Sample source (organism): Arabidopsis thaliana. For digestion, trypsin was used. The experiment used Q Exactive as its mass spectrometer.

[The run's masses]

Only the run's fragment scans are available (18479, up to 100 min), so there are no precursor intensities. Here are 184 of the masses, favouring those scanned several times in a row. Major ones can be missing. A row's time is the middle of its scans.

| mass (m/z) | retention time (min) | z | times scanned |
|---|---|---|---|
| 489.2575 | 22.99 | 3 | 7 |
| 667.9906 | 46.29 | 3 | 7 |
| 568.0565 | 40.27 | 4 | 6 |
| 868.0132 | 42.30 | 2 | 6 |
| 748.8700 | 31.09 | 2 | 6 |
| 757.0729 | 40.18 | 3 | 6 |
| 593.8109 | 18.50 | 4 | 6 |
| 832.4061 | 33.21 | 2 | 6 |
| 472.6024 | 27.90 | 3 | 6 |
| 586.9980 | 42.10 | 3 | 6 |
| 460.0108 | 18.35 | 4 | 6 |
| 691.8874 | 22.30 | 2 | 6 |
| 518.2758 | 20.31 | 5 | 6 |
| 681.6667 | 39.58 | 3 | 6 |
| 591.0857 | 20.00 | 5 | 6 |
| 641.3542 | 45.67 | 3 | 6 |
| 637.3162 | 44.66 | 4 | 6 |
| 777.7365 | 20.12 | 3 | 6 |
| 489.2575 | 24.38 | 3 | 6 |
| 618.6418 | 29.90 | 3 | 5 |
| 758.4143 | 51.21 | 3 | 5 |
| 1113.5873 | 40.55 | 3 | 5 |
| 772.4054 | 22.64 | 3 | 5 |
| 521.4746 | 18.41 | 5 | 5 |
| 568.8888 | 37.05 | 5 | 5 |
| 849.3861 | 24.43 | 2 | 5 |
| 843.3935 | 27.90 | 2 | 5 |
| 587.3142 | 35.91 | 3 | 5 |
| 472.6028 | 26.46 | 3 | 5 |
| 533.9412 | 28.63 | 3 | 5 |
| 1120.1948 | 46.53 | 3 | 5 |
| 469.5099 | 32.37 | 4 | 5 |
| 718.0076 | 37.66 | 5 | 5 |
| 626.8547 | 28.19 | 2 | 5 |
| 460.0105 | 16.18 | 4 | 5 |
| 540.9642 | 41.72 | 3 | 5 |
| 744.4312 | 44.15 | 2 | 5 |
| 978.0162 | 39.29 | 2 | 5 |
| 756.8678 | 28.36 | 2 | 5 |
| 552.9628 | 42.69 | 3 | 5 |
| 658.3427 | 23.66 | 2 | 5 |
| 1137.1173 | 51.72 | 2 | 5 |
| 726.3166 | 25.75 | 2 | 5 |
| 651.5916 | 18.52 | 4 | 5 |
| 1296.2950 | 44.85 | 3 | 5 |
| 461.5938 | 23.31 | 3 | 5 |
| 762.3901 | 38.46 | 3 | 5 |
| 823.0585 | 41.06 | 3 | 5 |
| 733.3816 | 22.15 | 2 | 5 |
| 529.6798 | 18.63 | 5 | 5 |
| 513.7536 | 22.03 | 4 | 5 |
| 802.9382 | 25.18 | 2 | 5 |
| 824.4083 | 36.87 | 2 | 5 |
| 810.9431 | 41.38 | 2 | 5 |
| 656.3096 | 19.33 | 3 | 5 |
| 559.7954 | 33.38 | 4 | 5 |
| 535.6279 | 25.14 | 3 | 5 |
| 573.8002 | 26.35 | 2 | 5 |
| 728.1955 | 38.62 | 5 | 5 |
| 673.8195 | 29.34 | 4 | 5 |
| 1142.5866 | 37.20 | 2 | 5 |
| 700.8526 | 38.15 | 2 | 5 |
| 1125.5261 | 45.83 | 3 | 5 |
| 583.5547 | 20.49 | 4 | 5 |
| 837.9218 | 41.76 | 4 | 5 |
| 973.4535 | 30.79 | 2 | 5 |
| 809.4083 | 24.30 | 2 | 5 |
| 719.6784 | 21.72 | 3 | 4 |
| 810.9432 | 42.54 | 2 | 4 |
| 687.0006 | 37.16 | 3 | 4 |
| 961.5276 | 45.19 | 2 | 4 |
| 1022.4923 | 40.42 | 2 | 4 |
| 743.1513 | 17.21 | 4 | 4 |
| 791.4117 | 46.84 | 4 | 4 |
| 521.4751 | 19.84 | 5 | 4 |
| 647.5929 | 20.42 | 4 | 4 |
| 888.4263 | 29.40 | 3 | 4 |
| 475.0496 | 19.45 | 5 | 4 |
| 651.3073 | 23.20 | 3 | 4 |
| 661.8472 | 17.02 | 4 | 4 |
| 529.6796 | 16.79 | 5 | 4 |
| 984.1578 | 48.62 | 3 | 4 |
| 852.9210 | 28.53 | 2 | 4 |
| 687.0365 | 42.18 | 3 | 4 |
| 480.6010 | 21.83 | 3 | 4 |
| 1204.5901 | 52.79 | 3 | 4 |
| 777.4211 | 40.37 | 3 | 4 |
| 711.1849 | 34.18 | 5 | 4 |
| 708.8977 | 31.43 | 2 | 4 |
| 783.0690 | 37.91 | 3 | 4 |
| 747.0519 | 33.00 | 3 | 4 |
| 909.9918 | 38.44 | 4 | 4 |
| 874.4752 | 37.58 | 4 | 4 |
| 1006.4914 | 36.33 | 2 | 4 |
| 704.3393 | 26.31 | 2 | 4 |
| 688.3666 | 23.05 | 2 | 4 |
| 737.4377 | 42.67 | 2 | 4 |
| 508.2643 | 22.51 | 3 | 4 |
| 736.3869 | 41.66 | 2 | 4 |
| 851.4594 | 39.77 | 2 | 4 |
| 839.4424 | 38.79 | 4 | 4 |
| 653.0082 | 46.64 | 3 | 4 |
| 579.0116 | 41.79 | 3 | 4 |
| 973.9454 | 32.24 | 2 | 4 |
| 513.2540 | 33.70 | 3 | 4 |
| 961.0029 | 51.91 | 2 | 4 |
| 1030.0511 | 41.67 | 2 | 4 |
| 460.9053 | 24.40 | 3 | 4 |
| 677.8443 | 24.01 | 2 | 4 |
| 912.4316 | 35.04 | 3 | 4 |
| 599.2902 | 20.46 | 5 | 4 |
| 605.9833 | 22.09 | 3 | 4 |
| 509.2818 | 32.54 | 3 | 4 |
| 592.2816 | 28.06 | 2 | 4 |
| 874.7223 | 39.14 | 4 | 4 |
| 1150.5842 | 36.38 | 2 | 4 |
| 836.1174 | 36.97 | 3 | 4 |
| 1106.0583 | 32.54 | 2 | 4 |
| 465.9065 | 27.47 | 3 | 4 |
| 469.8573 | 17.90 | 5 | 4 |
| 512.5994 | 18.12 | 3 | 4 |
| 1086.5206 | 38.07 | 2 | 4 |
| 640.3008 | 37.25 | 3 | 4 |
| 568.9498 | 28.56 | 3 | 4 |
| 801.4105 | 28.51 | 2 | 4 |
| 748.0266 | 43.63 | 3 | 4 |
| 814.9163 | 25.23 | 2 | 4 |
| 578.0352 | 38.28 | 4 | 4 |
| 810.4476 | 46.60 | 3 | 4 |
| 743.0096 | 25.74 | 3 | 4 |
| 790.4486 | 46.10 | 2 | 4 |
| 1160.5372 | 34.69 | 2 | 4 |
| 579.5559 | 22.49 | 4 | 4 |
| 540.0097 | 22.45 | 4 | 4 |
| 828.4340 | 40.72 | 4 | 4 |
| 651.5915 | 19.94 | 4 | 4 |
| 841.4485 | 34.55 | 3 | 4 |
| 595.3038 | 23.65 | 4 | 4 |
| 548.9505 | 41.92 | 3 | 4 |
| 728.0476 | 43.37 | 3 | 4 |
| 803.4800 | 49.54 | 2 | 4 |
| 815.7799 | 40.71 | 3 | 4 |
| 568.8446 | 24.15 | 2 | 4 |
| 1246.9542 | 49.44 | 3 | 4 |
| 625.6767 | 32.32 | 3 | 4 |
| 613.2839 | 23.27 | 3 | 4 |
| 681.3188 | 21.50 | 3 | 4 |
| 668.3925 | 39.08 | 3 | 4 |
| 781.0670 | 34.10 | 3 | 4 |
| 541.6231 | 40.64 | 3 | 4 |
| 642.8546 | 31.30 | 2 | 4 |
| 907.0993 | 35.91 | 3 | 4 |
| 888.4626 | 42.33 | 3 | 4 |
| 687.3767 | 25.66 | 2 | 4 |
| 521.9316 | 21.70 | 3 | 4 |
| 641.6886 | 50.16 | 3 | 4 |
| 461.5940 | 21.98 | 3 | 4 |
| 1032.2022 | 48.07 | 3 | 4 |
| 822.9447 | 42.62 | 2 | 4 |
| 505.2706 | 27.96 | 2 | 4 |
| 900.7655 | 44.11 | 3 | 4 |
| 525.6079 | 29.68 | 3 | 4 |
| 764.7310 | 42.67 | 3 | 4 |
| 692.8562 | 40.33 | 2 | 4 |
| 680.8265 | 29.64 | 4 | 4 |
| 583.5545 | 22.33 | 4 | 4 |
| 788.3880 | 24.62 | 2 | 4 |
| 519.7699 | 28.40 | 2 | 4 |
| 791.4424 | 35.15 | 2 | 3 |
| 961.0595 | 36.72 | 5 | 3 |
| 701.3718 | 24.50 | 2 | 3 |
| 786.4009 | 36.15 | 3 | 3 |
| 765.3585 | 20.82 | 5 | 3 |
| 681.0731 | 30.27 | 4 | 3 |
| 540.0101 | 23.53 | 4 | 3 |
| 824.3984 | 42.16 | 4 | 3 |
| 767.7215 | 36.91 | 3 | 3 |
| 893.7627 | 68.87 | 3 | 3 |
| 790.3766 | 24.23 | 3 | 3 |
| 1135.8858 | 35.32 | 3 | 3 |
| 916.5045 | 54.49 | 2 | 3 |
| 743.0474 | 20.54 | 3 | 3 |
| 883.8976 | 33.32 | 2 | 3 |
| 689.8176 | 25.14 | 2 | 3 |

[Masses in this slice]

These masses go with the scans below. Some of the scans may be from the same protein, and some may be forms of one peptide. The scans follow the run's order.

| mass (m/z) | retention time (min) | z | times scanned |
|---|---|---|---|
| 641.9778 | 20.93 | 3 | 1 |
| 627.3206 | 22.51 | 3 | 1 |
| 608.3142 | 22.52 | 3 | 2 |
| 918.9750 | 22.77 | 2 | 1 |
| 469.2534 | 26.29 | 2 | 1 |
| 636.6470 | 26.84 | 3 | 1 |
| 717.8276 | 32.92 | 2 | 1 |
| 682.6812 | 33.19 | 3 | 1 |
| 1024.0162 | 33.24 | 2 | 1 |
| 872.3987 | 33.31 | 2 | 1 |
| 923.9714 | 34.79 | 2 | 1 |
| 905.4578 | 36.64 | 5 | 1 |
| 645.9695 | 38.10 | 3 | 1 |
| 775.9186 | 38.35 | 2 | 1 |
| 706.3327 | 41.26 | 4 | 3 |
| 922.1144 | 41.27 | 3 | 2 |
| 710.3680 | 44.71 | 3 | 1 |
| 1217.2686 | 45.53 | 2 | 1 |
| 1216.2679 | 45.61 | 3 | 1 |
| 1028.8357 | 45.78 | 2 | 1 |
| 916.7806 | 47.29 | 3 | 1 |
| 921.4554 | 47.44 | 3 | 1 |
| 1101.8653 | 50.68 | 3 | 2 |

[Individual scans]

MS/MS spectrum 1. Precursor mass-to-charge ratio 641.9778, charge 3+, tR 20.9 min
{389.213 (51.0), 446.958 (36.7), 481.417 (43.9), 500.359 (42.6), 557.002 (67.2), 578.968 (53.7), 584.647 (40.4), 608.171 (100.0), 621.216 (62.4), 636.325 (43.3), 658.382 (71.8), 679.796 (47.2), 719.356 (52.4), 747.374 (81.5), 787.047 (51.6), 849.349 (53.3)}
Annotated peaks: 389.213: y3+ +QNK | 747.374: y6+ +MNI | 658.382: b6+
Putative peptide: LSTKEVDEQM(+15.99)MNIQNK
Est. probability: 55%

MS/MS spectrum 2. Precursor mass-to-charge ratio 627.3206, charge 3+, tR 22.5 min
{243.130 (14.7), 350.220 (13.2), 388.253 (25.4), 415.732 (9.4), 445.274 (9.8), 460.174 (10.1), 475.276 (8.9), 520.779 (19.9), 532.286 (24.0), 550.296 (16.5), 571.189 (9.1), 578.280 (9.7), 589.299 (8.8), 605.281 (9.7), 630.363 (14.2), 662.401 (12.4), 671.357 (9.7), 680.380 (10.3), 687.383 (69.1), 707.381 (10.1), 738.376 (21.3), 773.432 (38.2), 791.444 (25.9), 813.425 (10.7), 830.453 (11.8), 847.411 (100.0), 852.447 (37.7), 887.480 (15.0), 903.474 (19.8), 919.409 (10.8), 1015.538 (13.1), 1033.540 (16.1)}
Annotated peaks: 388.253: y4+ | 630.363: y6+ +NQ | 687.383: y7+ +G | 847.411: y8+ +C(+57.02) | 243.130: b2+ +EI | 550.296: b4+ +LH(+57.02) | 791.444: b6+ +IQ | 1033.540: b9+ +GGQ | 532.286: b4-H2O+ | 773.432: b6-H2O+ | 830.453: b7-H2O+ | 415.732: b7-H2O++ | 887.480: b8-H2O+ | 1015.538: b9-H2O+
Putative peptide: EILH(+57.02)IQGGQC(+57.02)GNQIGAK
Est. probability: 25%
Could also be: E(+57.02)ILHIQGGQC(+57.02)GNQIGAK - 10%

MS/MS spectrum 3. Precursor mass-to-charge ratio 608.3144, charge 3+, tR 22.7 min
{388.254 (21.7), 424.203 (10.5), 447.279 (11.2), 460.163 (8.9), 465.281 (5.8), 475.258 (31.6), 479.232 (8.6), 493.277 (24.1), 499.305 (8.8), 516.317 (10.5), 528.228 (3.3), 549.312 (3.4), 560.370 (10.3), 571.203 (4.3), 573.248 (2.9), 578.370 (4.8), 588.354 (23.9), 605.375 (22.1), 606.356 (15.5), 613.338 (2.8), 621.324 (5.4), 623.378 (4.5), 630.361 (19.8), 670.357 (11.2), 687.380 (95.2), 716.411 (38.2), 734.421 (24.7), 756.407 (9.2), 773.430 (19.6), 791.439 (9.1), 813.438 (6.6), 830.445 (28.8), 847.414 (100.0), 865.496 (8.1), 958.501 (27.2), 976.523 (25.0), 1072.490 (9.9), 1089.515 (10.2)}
Annotated peaks: 388.254: y4+ | 516.317: y5+ +Q | 630.361: y6+ +N | 687.380: y7+ +G | 847.414: y8+ +C(+57.02) | 424.203: y8++ | 1089.515: y11+ +GGQ | 493.277: b4+ | 606.356: b5+ +I | 734.421: b6+ +Q | 791.439: b7+ +G | 976.523: b9+ +GQ | 613.338: y6-NH3+ | 670.357: y7-NH3+ | 1072.490: y11-NH3+ | 475.258: b4-H2O+ | 588.354: b5-H2O+ | 716.411: b6-H2O+ | 773.430: b7-H2O+ | 830.445: b8-H2O+ | 958.501: b9-H2O+ | 465.281: a4+ | 578.370: a5+ | 460.163: QC(+57.02)GN internal
Putative peptide: EILHIQGGQC(+57.02)GNQIGAK
Est. probability: 99%

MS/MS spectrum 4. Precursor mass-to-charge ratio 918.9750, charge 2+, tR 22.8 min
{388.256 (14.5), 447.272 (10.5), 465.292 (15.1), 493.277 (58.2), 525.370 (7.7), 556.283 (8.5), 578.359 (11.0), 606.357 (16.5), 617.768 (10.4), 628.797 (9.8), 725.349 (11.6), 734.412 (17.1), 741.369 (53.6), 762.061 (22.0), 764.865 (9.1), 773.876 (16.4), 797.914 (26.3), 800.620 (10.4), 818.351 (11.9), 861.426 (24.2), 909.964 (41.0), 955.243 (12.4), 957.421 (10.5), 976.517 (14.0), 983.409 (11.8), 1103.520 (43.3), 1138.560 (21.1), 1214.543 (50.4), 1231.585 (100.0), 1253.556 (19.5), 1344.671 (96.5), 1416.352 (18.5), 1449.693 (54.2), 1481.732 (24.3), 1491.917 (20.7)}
Annotated peaks: 388.256: y4+ | 861.426: y8+ | 1103.520: y11+ +GGQ | 1231.585: y12+ +Q | 1344.671: y13+ +I | 1481.732: y14+ +H | 741.369: y14++ | 797.914: y15++ +L | 493.277: b4+ | 606.357: b5+ +I | 976.517: b9+ | 1449.693: b13+ | 725.349: b13++ | 909.964: precursor-H2O++
Putative peptide: EILHIQGGQC(+71.04)GNQIGAK
Est. probability: 35%

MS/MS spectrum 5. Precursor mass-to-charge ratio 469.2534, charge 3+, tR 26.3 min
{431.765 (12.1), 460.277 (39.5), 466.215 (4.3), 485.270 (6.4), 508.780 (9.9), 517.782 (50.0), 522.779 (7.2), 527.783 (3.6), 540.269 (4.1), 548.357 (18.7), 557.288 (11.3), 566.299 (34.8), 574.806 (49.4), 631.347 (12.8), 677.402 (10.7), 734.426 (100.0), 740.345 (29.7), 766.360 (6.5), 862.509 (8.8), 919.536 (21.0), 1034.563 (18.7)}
Annotated peaks: 548.357: y4+ | 677.402: y5+ +E | 734.426: y6+ +G | 862.509: y7+ +K | 431.765: y7++ | 919.536: y8+ +G | 460.277: y8++ | 1034.563: y9+ +N(+0.98) | 517.782: y9++ | 574.806: y10++ +N | 631.347: y11++ +L | 508.780: y9-H2O++ | 566.299: y10-NH3++
Putative peptide: GSLNN(+0.98)GKGEFLLR
Est. probability: 99%

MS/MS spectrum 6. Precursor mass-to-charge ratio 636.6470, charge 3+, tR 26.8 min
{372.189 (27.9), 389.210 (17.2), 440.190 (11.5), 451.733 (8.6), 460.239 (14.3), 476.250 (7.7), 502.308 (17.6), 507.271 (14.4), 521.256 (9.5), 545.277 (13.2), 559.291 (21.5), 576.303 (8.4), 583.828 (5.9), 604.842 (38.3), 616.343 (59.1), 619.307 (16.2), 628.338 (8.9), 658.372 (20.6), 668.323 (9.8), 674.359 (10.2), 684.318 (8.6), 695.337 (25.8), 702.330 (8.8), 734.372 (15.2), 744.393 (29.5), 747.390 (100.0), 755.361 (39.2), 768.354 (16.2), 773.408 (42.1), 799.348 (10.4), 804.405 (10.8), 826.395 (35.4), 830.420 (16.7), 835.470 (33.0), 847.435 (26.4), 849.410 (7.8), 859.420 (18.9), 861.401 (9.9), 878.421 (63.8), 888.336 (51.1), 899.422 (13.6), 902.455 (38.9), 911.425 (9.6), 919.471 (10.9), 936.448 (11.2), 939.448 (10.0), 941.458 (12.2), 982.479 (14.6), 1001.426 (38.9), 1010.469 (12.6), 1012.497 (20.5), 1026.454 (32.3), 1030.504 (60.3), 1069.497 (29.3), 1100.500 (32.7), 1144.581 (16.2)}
Annotated peaks: 389.210: y3+ +QNK | 502.308: y4+ +I | 616.343: y5+ +N | 747.390: y6+ +M | 878.421: y7+ +M | 658.372: b6+ | 773.408: b7+ +D | 902.455: b8+ +E | 451.733: b8++ | 1030.504: b9+ +Q | 372.189: y3-NH3+ | 861.401: y7-NH3+ | 1012.497: b9-H2O+
Putative peptide: LSTKEVDEQMMNIQNK
Est. probability: 99%

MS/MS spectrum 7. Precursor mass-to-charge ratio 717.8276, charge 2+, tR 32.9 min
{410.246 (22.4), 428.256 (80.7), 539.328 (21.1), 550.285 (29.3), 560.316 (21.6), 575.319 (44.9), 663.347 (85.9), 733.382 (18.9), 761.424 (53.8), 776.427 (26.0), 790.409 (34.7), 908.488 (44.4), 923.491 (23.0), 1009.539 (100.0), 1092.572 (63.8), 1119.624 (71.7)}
Annotated peaks: 428.256: y4+ | 575.319: y5+ +F | 761.424: y7+ +SV | 908.488: y8+ +F | 1009.539: y9+ +T | 410.246: y4-H2O+ | 1092.572: y10-CH4SO+
Putative peptide: M(+15.99)MM(+15.99)TFSVFPSPK
Est. probability: 50%
Could also be: MM(+15.99)M(+15.99)TFSVFPSPK - 25%; M(+15.99)M(+15.99)MTFSVFPSPK - 15%

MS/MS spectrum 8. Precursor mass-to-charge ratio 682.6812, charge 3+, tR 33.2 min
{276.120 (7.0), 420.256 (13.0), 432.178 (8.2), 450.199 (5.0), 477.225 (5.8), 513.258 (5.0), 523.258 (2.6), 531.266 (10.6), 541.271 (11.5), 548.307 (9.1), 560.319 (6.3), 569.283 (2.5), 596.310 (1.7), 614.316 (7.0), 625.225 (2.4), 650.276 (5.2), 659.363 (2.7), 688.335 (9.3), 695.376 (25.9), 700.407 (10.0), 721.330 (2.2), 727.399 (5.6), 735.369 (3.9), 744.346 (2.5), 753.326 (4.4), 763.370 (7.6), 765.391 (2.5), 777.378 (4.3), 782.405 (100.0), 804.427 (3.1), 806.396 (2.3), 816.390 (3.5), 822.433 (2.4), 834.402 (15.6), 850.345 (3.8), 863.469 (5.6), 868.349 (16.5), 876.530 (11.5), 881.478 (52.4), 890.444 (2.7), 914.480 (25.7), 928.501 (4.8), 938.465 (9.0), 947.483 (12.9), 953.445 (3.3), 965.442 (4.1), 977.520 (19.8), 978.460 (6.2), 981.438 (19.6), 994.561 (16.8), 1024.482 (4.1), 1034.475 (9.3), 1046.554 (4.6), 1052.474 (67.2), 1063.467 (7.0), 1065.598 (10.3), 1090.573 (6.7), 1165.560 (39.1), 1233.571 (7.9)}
Annotated peaks: 548.307: y5+ | 695.376: y6+ +F | 782.405: y7+ +S | 881.478: y8+ +V | 994.561: y9+ +L | 1065.598: y10+ +A | 914.480: y17++ | 625.225: b6+ | 753.326: b7+ +K | 868.349: b8+ +D | 981.438: b9+ +L | 1052.474: b10+ +A | 1165.560: b11+ +L | 863.469: y8-H2O+ | 850.345: b8-H2O+ | 1034.475: b10-H2O+ | 953.445: a9+ | 1024.482: a10+ | 450.199: SFQS internal
Putative peptide: SMGYGEKDLALVSFQSVSK
Est. probability: 99%

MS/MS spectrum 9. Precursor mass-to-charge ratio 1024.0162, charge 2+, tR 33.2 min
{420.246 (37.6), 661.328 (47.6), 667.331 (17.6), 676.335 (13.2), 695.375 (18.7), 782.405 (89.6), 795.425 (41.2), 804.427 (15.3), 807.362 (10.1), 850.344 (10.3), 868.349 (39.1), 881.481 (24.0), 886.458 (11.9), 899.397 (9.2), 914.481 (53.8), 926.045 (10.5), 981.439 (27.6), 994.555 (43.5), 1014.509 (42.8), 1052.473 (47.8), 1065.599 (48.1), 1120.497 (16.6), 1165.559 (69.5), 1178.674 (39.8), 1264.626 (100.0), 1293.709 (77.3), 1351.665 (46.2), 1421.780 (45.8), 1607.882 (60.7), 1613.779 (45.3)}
Annotated peaks: 420.246: y4+ | 695.375: y6+ +FQ | 782.405: y7+ +S | 881.481: y8+ +V | 994.555: y9+ +L | 1065.599: y10+ +A | 1178.674: y11+ +L | 1293.709: y12+ +D | 1607.882: y15+ +GEK | 914.481: y17++ +GY | 868.349: b8+ | 981.439: b9+ +L | 1052.473: b10+ +A | 1165.559: b11+ +L | 1264.626: b12+ +V | 1351.665: b13+ +S | 676.335: b13++ | 795.425: y15-H2O++ | 850.344: b8-H2O+ | 667.331: b13-H2O++ | 1014.509: precursor-H2O++
Putative peptide: SMGYGEKDLALVSFQSVSK as its M+1 isotope
Est. probability: 99%

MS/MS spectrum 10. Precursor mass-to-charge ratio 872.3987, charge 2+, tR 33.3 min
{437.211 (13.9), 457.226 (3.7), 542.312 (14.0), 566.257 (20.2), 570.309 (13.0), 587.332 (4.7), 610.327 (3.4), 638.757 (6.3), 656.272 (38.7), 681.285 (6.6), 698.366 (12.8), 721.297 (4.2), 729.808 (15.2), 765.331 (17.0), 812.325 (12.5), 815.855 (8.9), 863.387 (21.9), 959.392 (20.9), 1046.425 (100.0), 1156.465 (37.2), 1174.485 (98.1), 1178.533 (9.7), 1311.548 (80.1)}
Annotated peaks: 437.211: y3+ +FRD | 566.257: y4+ +E | 681.285: y5+ +D | 812.325: y6+ +M | 959.392: y7+ +F | 1046.425: y8+ +S | 1174.485: y9+ +Q | 1311.548: y10+ +H | 656.272: y10++ | 729.808: y11++ +F | 765.331: y12++ +A | 815.855: y13++ +T | 570.309: b5+ | 698.366: b6+ +Q | 1178.533: b10+ | 1156.465: y9-H2O+ | 721.297: y11-NH3++ | 542.312: a5+ | 863.387: precursor-H2O++
Putative peptide: LTAFHQSFMDEFRD
Est. probability: 99%

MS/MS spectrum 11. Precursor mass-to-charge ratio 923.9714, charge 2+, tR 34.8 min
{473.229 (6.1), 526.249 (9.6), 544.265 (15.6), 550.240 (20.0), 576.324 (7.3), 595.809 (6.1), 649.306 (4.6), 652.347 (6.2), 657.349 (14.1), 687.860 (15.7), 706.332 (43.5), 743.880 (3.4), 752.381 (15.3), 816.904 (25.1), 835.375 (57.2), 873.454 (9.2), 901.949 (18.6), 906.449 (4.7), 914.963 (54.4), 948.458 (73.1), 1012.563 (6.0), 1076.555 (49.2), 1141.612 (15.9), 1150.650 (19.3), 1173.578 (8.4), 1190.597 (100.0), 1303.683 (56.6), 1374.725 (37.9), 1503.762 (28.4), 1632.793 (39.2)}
Annotated peaks: 550.240: y4+ | 649.306: y5+ +V | 706.332: y6+ +G | 835.375: y7+ +E | 948.458: y8+ +L | 1076.555: y9+ +K | 1190.597: y10+ +N | 595.809: y10++ | 1303.683: y11+ +L | 652.347: y11++ | 1374.725: y12+ +A | 687.860: y12++ | 1503.762: y13+ +E | 752.381: y13++ | 1632.793: y14+ +E | 816.904: y14++ | 873.454: y15++ +L | 473.229: b4+ | 544.265: b5+ +A | 657.349: b6+ +L | 1012.563: b9+ +NKL | 1141.612: b10+ +E | 1173.578: y10-NH3+ | 743.880: y13-NH3++ | 526.249: b5-H2O+ | 914.963: precursor-H2O++
Putative peptide: TLEEALNKLEGVTC(+57.02)NR
Est. probability: 99%

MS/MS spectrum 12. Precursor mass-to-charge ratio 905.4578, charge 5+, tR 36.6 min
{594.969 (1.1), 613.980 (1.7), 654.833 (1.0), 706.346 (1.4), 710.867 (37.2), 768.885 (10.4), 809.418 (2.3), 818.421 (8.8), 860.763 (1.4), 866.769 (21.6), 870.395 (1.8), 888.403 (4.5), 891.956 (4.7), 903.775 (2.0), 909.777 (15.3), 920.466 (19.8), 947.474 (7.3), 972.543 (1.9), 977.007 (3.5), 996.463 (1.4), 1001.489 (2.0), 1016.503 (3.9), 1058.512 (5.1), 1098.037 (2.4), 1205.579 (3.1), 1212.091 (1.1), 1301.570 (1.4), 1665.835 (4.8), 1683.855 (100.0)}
Annotated peaks: none
Putative peptide: none found

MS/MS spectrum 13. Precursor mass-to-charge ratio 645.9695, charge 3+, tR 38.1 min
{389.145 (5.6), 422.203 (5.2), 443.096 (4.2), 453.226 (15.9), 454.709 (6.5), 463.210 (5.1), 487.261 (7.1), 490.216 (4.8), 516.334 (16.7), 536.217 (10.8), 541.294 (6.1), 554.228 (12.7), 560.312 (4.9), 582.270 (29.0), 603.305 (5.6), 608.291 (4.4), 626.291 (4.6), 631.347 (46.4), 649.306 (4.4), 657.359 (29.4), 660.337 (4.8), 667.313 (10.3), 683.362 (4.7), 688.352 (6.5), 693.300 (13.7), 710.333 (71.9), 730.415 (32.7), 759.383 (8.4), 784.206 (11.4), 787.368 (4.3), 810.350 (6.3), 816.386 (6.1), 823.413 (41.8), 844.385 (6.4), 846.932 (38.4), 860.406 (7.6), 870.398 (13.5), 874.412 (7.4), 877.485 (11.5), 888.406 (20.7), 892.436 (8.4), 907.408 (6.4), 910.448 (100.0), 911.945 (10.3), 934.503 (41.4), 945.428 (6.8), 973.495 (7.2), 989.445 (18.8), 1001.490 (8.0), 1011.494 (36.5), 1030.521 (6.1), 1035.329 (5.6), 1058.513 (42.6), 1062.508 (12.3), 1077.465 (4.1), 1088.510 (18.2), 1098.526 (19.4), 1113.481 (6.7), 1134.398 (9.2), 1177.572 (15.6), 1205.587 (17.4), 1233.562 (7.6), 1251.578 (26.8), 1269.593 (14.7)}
Annotated peaks: 453.226: y3+ +MFR | 582.270: y4+ +E | 710.333: y5+ +Q | 823.413: y6+ +I | 910.448: y7+ +S | 1011.494: y8+ +T | 1098.526: y9+ +S | 1269.593: y11+ +GN | 554.228: b5+ | 667.313: b6+ +I | 1113.481: b11+ | 693.300: y5-NH3+ | 892.436: y7-H2O+ | 1251.578: y11-H2O+ | 626.291: y11-H2O++ | 389.145: b4-H2O+ | 536.217: b5-H2O+ | 649.306: b6-H2O+ | 660.337: b7-CH4SO+ | 907.408: b9-H2O+
Putative peptide: M(+15.99)ASTFIGNSTSIQEMFR
Est. probability: 99%

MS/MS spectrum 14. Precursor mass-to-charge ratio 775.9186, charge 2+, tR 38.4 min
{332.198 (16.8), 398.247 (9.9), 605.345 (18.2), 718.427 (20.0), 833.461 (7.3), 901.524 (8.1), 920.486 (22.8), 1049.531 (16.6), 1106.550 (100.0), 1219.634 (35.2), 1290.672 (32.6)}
Annotated peaks: 605.345: y5+ | 718.427: y6+ +L | 833.461: y7+ +D | 920.486: y8+ +S | 1049.531: y9+ +E | 1106.550: y10+ +G | 1219.634: y11+ +L | 1290.672: y12+ +A | 332.198: b3+ +LFA
Putative peptide: LFALGESDLPYAVR
Est. probability: 99%

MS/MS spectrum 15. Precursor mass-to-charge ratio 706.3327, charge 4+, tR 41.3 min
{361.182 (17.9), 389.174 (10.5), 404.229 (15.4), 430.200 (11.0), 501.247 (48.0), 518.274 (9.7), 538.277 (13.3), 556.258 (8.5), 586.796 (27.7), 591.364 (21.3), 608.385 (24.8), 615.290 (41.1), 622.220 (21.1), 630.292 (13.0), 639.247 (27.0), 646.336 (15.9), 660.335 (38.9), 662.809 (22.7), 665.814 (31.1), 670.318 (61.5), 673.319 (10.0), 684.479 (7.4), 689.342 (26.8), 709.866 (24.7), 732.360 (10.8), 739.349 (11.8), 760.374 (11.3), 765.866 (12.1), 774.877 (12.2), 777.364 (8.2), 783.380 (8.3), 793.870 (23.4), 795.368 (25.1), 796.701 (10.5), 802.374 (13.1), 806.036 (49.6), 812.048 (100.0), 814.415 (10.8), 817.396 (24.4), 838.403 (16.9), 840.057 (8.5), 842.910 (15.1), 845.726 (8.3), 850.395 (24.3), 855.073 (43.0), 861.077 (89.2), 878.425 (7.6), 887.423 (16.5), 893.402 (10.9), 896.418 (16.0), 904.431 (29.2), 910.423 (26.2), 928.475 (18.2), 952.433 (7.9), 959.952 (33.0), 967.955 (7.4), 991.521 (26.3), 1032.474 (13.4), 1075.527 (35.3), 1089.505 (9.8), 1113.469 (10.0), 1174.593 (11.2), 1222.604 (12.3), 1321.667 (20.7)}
Annotated peaks: 404.229: y3+ +WAK | 518.274: y4+ +N | 689.342: y6+ +GN | 760.374: y7+ +A | 817.396: y8+ +G | 904.431: y9+ +S | 1032.474: y10+ +Q | 1089.505: y11+ +G | 812.048: y22+++ | 861.077: y23+++ +F | 389.174: b4+ | 793.870: b14++ | 959.952: b17++ +FGQ | 501.247: y4-NH3+ | 615.290: y5-NH3+ | 556.258: b6-H2O+ | 670.318: b7-NH3+
Putative peptide: SGPFGQIFRPDNFVFGQSGAGNNWAK and an aluminium ion in place of three protons (+23.958 Da), position not fixed by the fragments
Est. probability: 40%

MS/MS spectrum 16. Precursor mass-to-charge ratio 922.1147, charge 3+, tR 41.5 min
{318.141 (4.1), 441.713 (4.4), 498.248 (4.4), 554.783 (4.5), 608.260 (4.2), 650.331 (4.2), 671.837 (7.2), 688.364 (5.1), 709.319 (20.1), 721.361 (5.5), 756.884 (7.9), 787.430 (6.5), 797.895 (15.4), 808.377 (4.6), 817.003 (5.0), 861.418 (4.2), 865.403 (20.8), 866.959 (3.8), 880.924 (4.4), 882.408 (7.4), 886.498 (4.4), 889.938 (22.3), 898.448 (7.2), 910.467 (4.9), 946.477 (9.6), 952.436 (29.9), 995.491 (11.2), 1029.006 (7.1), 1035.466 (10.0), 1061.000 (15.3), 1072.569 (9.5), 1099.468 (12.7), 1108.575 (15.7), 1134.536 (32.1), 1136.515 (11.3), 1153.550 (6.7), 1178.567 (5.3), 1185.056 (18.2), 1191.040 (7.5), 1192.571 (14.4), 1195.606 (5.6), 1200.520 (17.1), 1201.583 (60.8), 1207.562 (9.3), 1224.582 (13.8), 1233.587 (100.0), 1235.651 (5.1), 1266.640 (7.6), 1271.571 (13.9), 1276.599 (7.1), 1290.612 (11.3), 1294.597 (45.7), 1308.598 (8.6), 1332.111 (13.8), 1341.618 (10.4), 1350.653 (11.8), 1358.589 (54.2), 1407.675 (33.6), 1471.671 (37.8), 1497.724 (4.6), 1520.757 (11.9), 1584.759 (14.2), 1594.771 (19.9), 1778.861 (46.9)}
Annotated peaks: 608.260: y4+ | 709.319: y5+ +T | 808.377: y6+ +V | 865.403: y7+ +G | 952.436: y8+ +S | 1099.468: y9+ +M(+15.99) | 1200.520: y10+ +T | 1358.589: y12+ +SA | 1471.671: y13+ +I | 1584.759: y14+ +L | 861.418: y15++ +H | 1061.000: y19++ | 1134.536: y20++ +F | 1185.056: y21++ +T | 1233.587: y22++ +P | 1290.612: y23++ +N | 1136.515: y10-CH4SO+ | 1207.562: y11-CH4SO+ | 1294.597: y12-CH4SO+ | 1407.675: y13-CH4SO+ | 1520.757: y14-CH4SO+ | 1029.006: y19-CH4SO++ | 1201.583: y22-CH4SO++ | 1224.582: y22-H2O++ | 898.448: b17-NH3++
Putative peptide: LANPTFGDLNHLISATM(+15.99)SGVTC(+57.02)C(+57.02)LR
Est. probability: 99%

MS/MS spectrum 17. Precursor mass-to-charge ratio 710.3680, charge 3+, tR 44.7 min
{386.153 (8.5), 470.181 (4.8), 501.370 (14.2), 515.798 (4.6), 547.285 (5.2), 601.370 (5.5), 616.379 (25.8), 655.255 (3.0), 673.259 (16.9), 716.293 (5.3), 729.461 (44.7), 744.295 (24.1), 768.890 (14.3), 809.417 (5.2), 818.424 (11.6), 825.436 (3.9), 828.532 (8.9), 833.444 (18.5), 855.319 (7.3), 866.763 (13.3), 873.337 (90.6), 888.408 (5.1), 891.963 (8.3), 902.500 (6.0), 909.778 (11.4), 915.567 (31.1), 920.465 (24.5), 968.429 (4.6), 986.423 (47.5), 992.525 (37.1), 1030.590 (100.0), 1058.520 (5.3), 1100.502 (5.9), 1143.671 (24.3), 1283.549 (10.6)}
Annotated peaks: 616.379: y5+ | 729.461: y6+ +L | 828.532: y7+ +V | 915.567: y8+ +S | 1030.590: y9+ +D | 515.798: y9++ | 1143.671: y10+ +I | 673.259: b6+ | 744.295: b7+ +A | 873.337: b8+ +E | 986.423: b9+ +L | 855.319: b8-H2O+ | 1283.549: b12-H2O+
Putative peptide: (+27.99)-GHYTEGAELIDSVLDVVRK
Est. probability: 80%

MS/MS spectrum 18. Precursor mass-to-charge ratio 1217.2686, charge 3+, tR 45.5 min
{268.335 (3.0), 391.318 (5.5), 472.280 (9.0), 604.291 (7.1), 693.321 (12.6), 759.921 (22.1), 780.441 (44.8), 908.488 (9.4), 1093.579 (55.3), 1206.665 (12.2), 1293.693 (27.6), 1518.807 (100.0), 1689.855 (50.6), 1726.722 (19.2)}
Annotated peaks: 780.441: y6+ | 1093.579: y9+ +GQQ | 1206.665: y10+ +L | 1293.693: y11+ +S | 1518.807: y13+ +PQ | 693.321: b6+
Putative peptide: TNKDAYPFDEIIYC(+57.02)NIGNPQSLGQQPITFFR as its M+3 isotope
Est. probability: 90%

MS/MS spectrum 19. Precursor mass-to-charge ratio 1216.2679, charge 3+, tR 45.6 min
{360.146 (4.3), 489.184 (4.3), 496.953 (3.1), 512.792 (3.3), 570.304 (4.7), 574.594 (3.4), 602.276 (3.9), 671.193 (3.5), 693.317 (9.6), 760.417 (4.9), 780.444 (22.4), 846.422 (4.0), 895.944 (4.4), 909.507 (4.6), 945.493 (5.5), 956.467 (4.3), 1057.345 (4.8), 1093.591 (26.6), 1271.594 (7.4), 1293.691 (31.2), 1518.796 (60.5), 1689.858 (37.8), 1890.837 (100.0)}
Annotated peaks: 570.304: y4+ | 780.444: y6+ +PI | 1093.591: y9+ +GQQ | 1293.691: y11+ +SL | 1518.796: y13+ +PQ | 1689.858: y15+ +GN | 693.317: b6+ | 602.276: PFDEI internal
Putative peptide: TNKDAYPFDEIIYC(+57.02)NIGNPQSLGQQPITFFR
Est. probability: 60%

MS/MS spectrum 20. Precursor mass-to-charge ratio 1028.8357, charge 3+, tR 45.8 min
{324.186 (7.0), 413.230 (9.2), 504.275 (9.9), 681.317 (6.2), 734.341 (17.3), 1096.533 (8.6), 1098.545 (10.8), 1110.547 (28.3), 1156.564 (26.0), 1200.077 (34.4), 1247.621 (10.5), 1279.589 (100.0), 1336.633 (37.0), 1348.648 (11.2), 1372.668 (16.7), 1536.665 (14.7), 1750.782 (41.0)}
Annotated peaks: 504.275: y4+ | 1110.547: y10+ | 1247.621: y11+ +H | 1348.648: y12+ +T | 1750.782: y16+ | 1156.564: y21++ | 1200.077: y22++ +S | 1336.633: y24++ +LC(+57.02) | 324.186: b3-H2O+
Putative peptide: EVLALC(+57.02)SYTALLDESATHGLFSSDSIER
Est. probability: 90%

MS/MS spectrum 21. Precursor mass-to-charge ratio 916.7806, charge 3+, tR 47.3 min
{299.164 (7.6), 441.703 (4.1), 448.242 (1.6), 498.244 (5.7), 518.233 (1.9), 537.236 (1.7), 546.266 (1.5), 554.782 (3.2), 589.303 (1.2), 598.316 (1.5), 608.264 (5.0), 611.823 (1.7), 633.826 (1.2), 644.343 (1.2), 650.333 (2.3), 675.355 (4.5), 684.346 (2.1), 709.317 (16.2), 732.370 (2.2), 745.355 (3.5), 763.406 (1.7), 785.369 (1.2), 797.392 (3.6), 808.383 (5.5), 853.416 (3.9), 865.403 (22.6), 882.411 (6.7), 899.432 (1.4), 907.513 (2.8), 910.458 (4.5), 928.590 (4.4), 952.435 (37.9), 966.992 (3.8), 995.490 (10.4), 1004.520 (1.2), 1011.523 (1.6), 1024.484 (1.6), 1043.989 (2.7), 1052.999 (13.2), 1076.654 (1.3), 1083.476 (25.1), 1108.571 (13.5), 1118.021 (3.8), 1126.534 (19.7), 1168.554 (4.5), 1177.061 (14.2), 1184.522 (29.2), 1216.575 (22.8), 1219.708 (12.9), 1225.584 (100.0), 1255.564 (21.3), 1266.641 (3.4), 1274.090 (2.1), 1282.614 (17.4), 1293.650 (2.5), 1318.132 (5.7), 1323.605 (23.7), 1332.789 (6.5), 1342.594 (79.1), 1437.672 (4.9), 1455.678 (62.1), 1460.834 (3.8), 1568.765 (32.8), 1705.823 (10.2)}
Against scan 16, the neutral mass is about 16.00 Da lighter. Recurring here: that scan's y4+, y5+, y6+, y7+ and y8+. Shifted by that mass: that scan's y9+ to 1083.476, y10+ to 1184.522, y12+ to 1342.594, y13+ to 1455.678, y14+ to 1568.765.
Annotated peaks: 608.264: y4+ | 709.317: y5+ +T | 808.383: y6+ +V | 865.403: y7+ +G | 952.435: y8+ +S | 1083.476: y9+ +M | 1184.522: y10+ +T | 1255.564: y11+ +A | 1342.594: y12+ +S | 1455.678: y13+ +I | 1568.765: y14+ +L | 1705.823: y15+ +H | 853.416: y15++ | 966.992: y17++ +LN | 1024.484: y18++ +D | 1052.999: y19++ +G | 1126.534: y20++ +F | 1177.061: y21++ +T | 1225.584: y22++ +P | 1282.614: y23++ +N | 1318.132: y24++ +A | 644.343: b6+ | 1293.650: b12+ | 1437.672: y13-H2O+ | 1043.989: y19-H2O++ | 1118.021: y20-NH3++ | 1168.554: y21-NH3++ | 1216.575: y22-H2O++ | 1274.090: y23-NH3++ | 684.346: b7-NH3+ | 1011.523: b20-H2O++
Putative peptide: LANPTFGDLNHLISATMSGVTC(+57.02)C(+57.02)LR
Est. probability: 99%

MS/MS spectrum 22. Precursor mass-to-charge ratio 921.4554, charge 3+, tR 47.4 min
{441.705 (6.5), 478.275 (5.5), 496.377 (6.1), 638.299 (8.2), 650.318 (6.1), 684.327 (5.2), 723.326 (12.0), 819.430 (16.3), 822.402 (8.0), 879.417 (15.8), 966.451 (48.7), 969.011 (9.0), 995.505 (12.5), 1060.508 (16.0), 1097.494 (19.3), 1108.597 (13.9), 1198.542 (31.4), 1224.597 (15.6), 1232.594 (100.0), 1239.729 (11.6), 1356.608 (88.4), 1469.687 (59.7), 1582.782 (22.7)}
Annotated peaks: 723.326: y5+ | 822.402: y6+ +V | 879.417: y7+ +G | 966.451: y8+ +S | 1097.494: y9+ +M | 1198.542: y10+ +T | 1356.608: y12+ +SA | 1469.687: y13+ +I | 1582.782: y14+ +L | 1232.594: y22++ | 684.327: b7-NH3+ | 478.275: LNHL internal
Putative peptide: LANPTFGDLNHLISATMSGVTC(+57.02)C(+57.02)LR(+14.02)
Est. probability: 40%

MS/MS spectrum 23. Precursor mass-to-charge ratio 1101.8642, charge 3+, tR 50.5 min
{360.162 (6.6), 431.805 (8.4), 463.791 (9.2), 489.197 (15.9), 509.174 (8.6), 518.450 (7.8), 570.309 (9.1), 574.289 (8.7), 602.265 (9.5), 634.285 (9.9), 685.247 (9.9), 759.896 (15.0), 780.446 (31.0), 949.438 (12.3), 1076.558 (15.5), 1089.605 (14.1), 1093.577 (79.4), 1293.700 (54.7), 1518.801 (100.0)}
Annotated peaks: 570.309: y4+ | 780.446: y6+ +PI | 1093.577: y9+ +GQQ | 1293.700: y11+ +SL | 1518.801: y13+ +PQ | 759.896: y13++ | 1076.558: y9-NH3+ | 489.197: PFDE internal
Putative peptide: DAYPFDEIIYC(+57.02)NIGNPQSLGQQPITFFR
Est. probability: 60%

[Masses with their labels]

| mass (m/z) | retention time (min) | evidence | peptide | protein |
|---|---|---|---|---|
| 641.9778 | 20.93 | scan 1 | LSTKEVDEQM(+15.99)MNIQNK (uncertain) | TUBB4, if the peptide is right |
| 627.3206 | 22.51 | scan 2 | EILH(+57.02)IQGGQC(+57.02)GNQIGAK (only a guess) | TUBB4 (or a close relative), if the peptide is right |
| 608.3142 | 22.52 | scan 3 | EILHIQGGQC(+57.02)GNQIGAK | TUBB4 (or a close relative) |
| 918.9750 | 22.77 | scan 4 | EILHIQGGQC(+71.04)GNQIGAK (only a guess) | TUBB4 (or a close relative), if the peptide is right |
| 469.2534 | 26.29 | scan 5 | GSLNN(+0.98)GKGEFLLR | GLPK |
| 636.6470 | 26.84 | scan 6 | LSTKEVDEQMMNIQNK | TUBB4 |
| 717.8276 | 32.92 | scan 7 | M(+15.99)MM(+15.99)TFSVFPSPK (site uncertain) | TUBB4 (or a close relative) |
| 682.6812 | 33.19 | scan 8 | SMGYGEKDLALVSFQSVSK | ALAAT1 |
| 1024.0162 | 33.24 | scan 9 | SMGYGEKDLALVSFQSVSK as its M+1 isotope | ALAAT1 |
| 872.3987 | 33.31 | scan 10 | LTAFHQSFMDEFRD | ALAAT1 |
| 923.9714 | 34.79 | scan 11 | TLEEALNKLEGVTC(+57.02)NR | ALAAT1 |
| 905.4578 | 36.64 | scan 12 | unknown | - |
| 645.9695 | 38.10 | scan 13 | M(+15.99)ASTFIGNSTSIQEMFR | TUBB4 (or a close relative) |
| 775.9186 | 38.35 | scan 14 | LFALGESDLPYAVR | CCD4 |
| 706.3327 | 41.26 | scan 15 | SGPFGQIFRPDNFVFGQSGAGNNWAK with an aluminium ion in place of three protons (+23.958 Da) (unlocalised) (only a guess) | TUBB4 (or a close relative), if the peptide is right |
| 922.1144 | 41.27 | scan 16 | LANPTFGDLNHLISATM(+15.99)SGVTC(+57.02)C(+57.02)LR | TUBB4 (or a close relative) |
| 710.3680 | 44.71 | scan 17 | (+27.99)-GHYTEGAELIDSVLDVVRK (uncertain) | TUBB4 (or a close relative), if the peptide is right |
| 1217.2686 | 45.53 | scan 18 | TNKDAYPFDEIIYC(+57.02)NIGNPQSLGQQPITFFR as its M+3 isotope | ALAAT1 |
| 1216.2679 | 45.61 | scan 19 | TNKDAYPFDEIIYC(+57.02)NIGNPQSLGQQPITFFR (uncertain) | ALAAT1, if the peptide is right |
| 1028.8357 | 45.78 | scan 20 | EVLALC(+57.02)SYTALLDESATHGLFSSDSIER | ALAAT1 |
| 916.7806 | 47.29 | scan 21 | LANPTFGDLNHLISATMSGVTC(+57.02)C(+57.02)LR | TUBB4 (or a close relative) |
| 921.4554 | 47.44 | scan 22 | LANPTFGDLNHLISATMSGVTC(+57.02)C(+57.02)LR(+14.02) (only a guess) | TUBB4 (or a close relative), if the peptide is right |
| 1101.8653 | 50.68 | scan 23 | DAYPFDEIIYC(+57.02)NIGNPQSLGQQPITFFR (uncertain) | ALAAT1, if the peptide is right |

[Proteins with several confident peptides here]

- Scans 3, 6, 7, 13, 16 and 21: 5 peptides of Tubulin beta-4 chain (TUBB4, P24636). These scans cover residues 3-19, 163-174, 217-241, 321-336 and 363-379 of its 444 residues. 4 of the peptides could also come from a close relative. Scans 1, 2, 4, 15, 17 and 22 may belong here too.
- Scans 8, 9, 10, 11, 18 and 20: 5 peptides of Alanine aminotransferase 1, mitochondrial (ALAAT1, F4I7I0). These scans cover residues 99-157, 342-360, 438-453 and 530-543 of its 543 residues. Scans 19 and 23 may belong here too.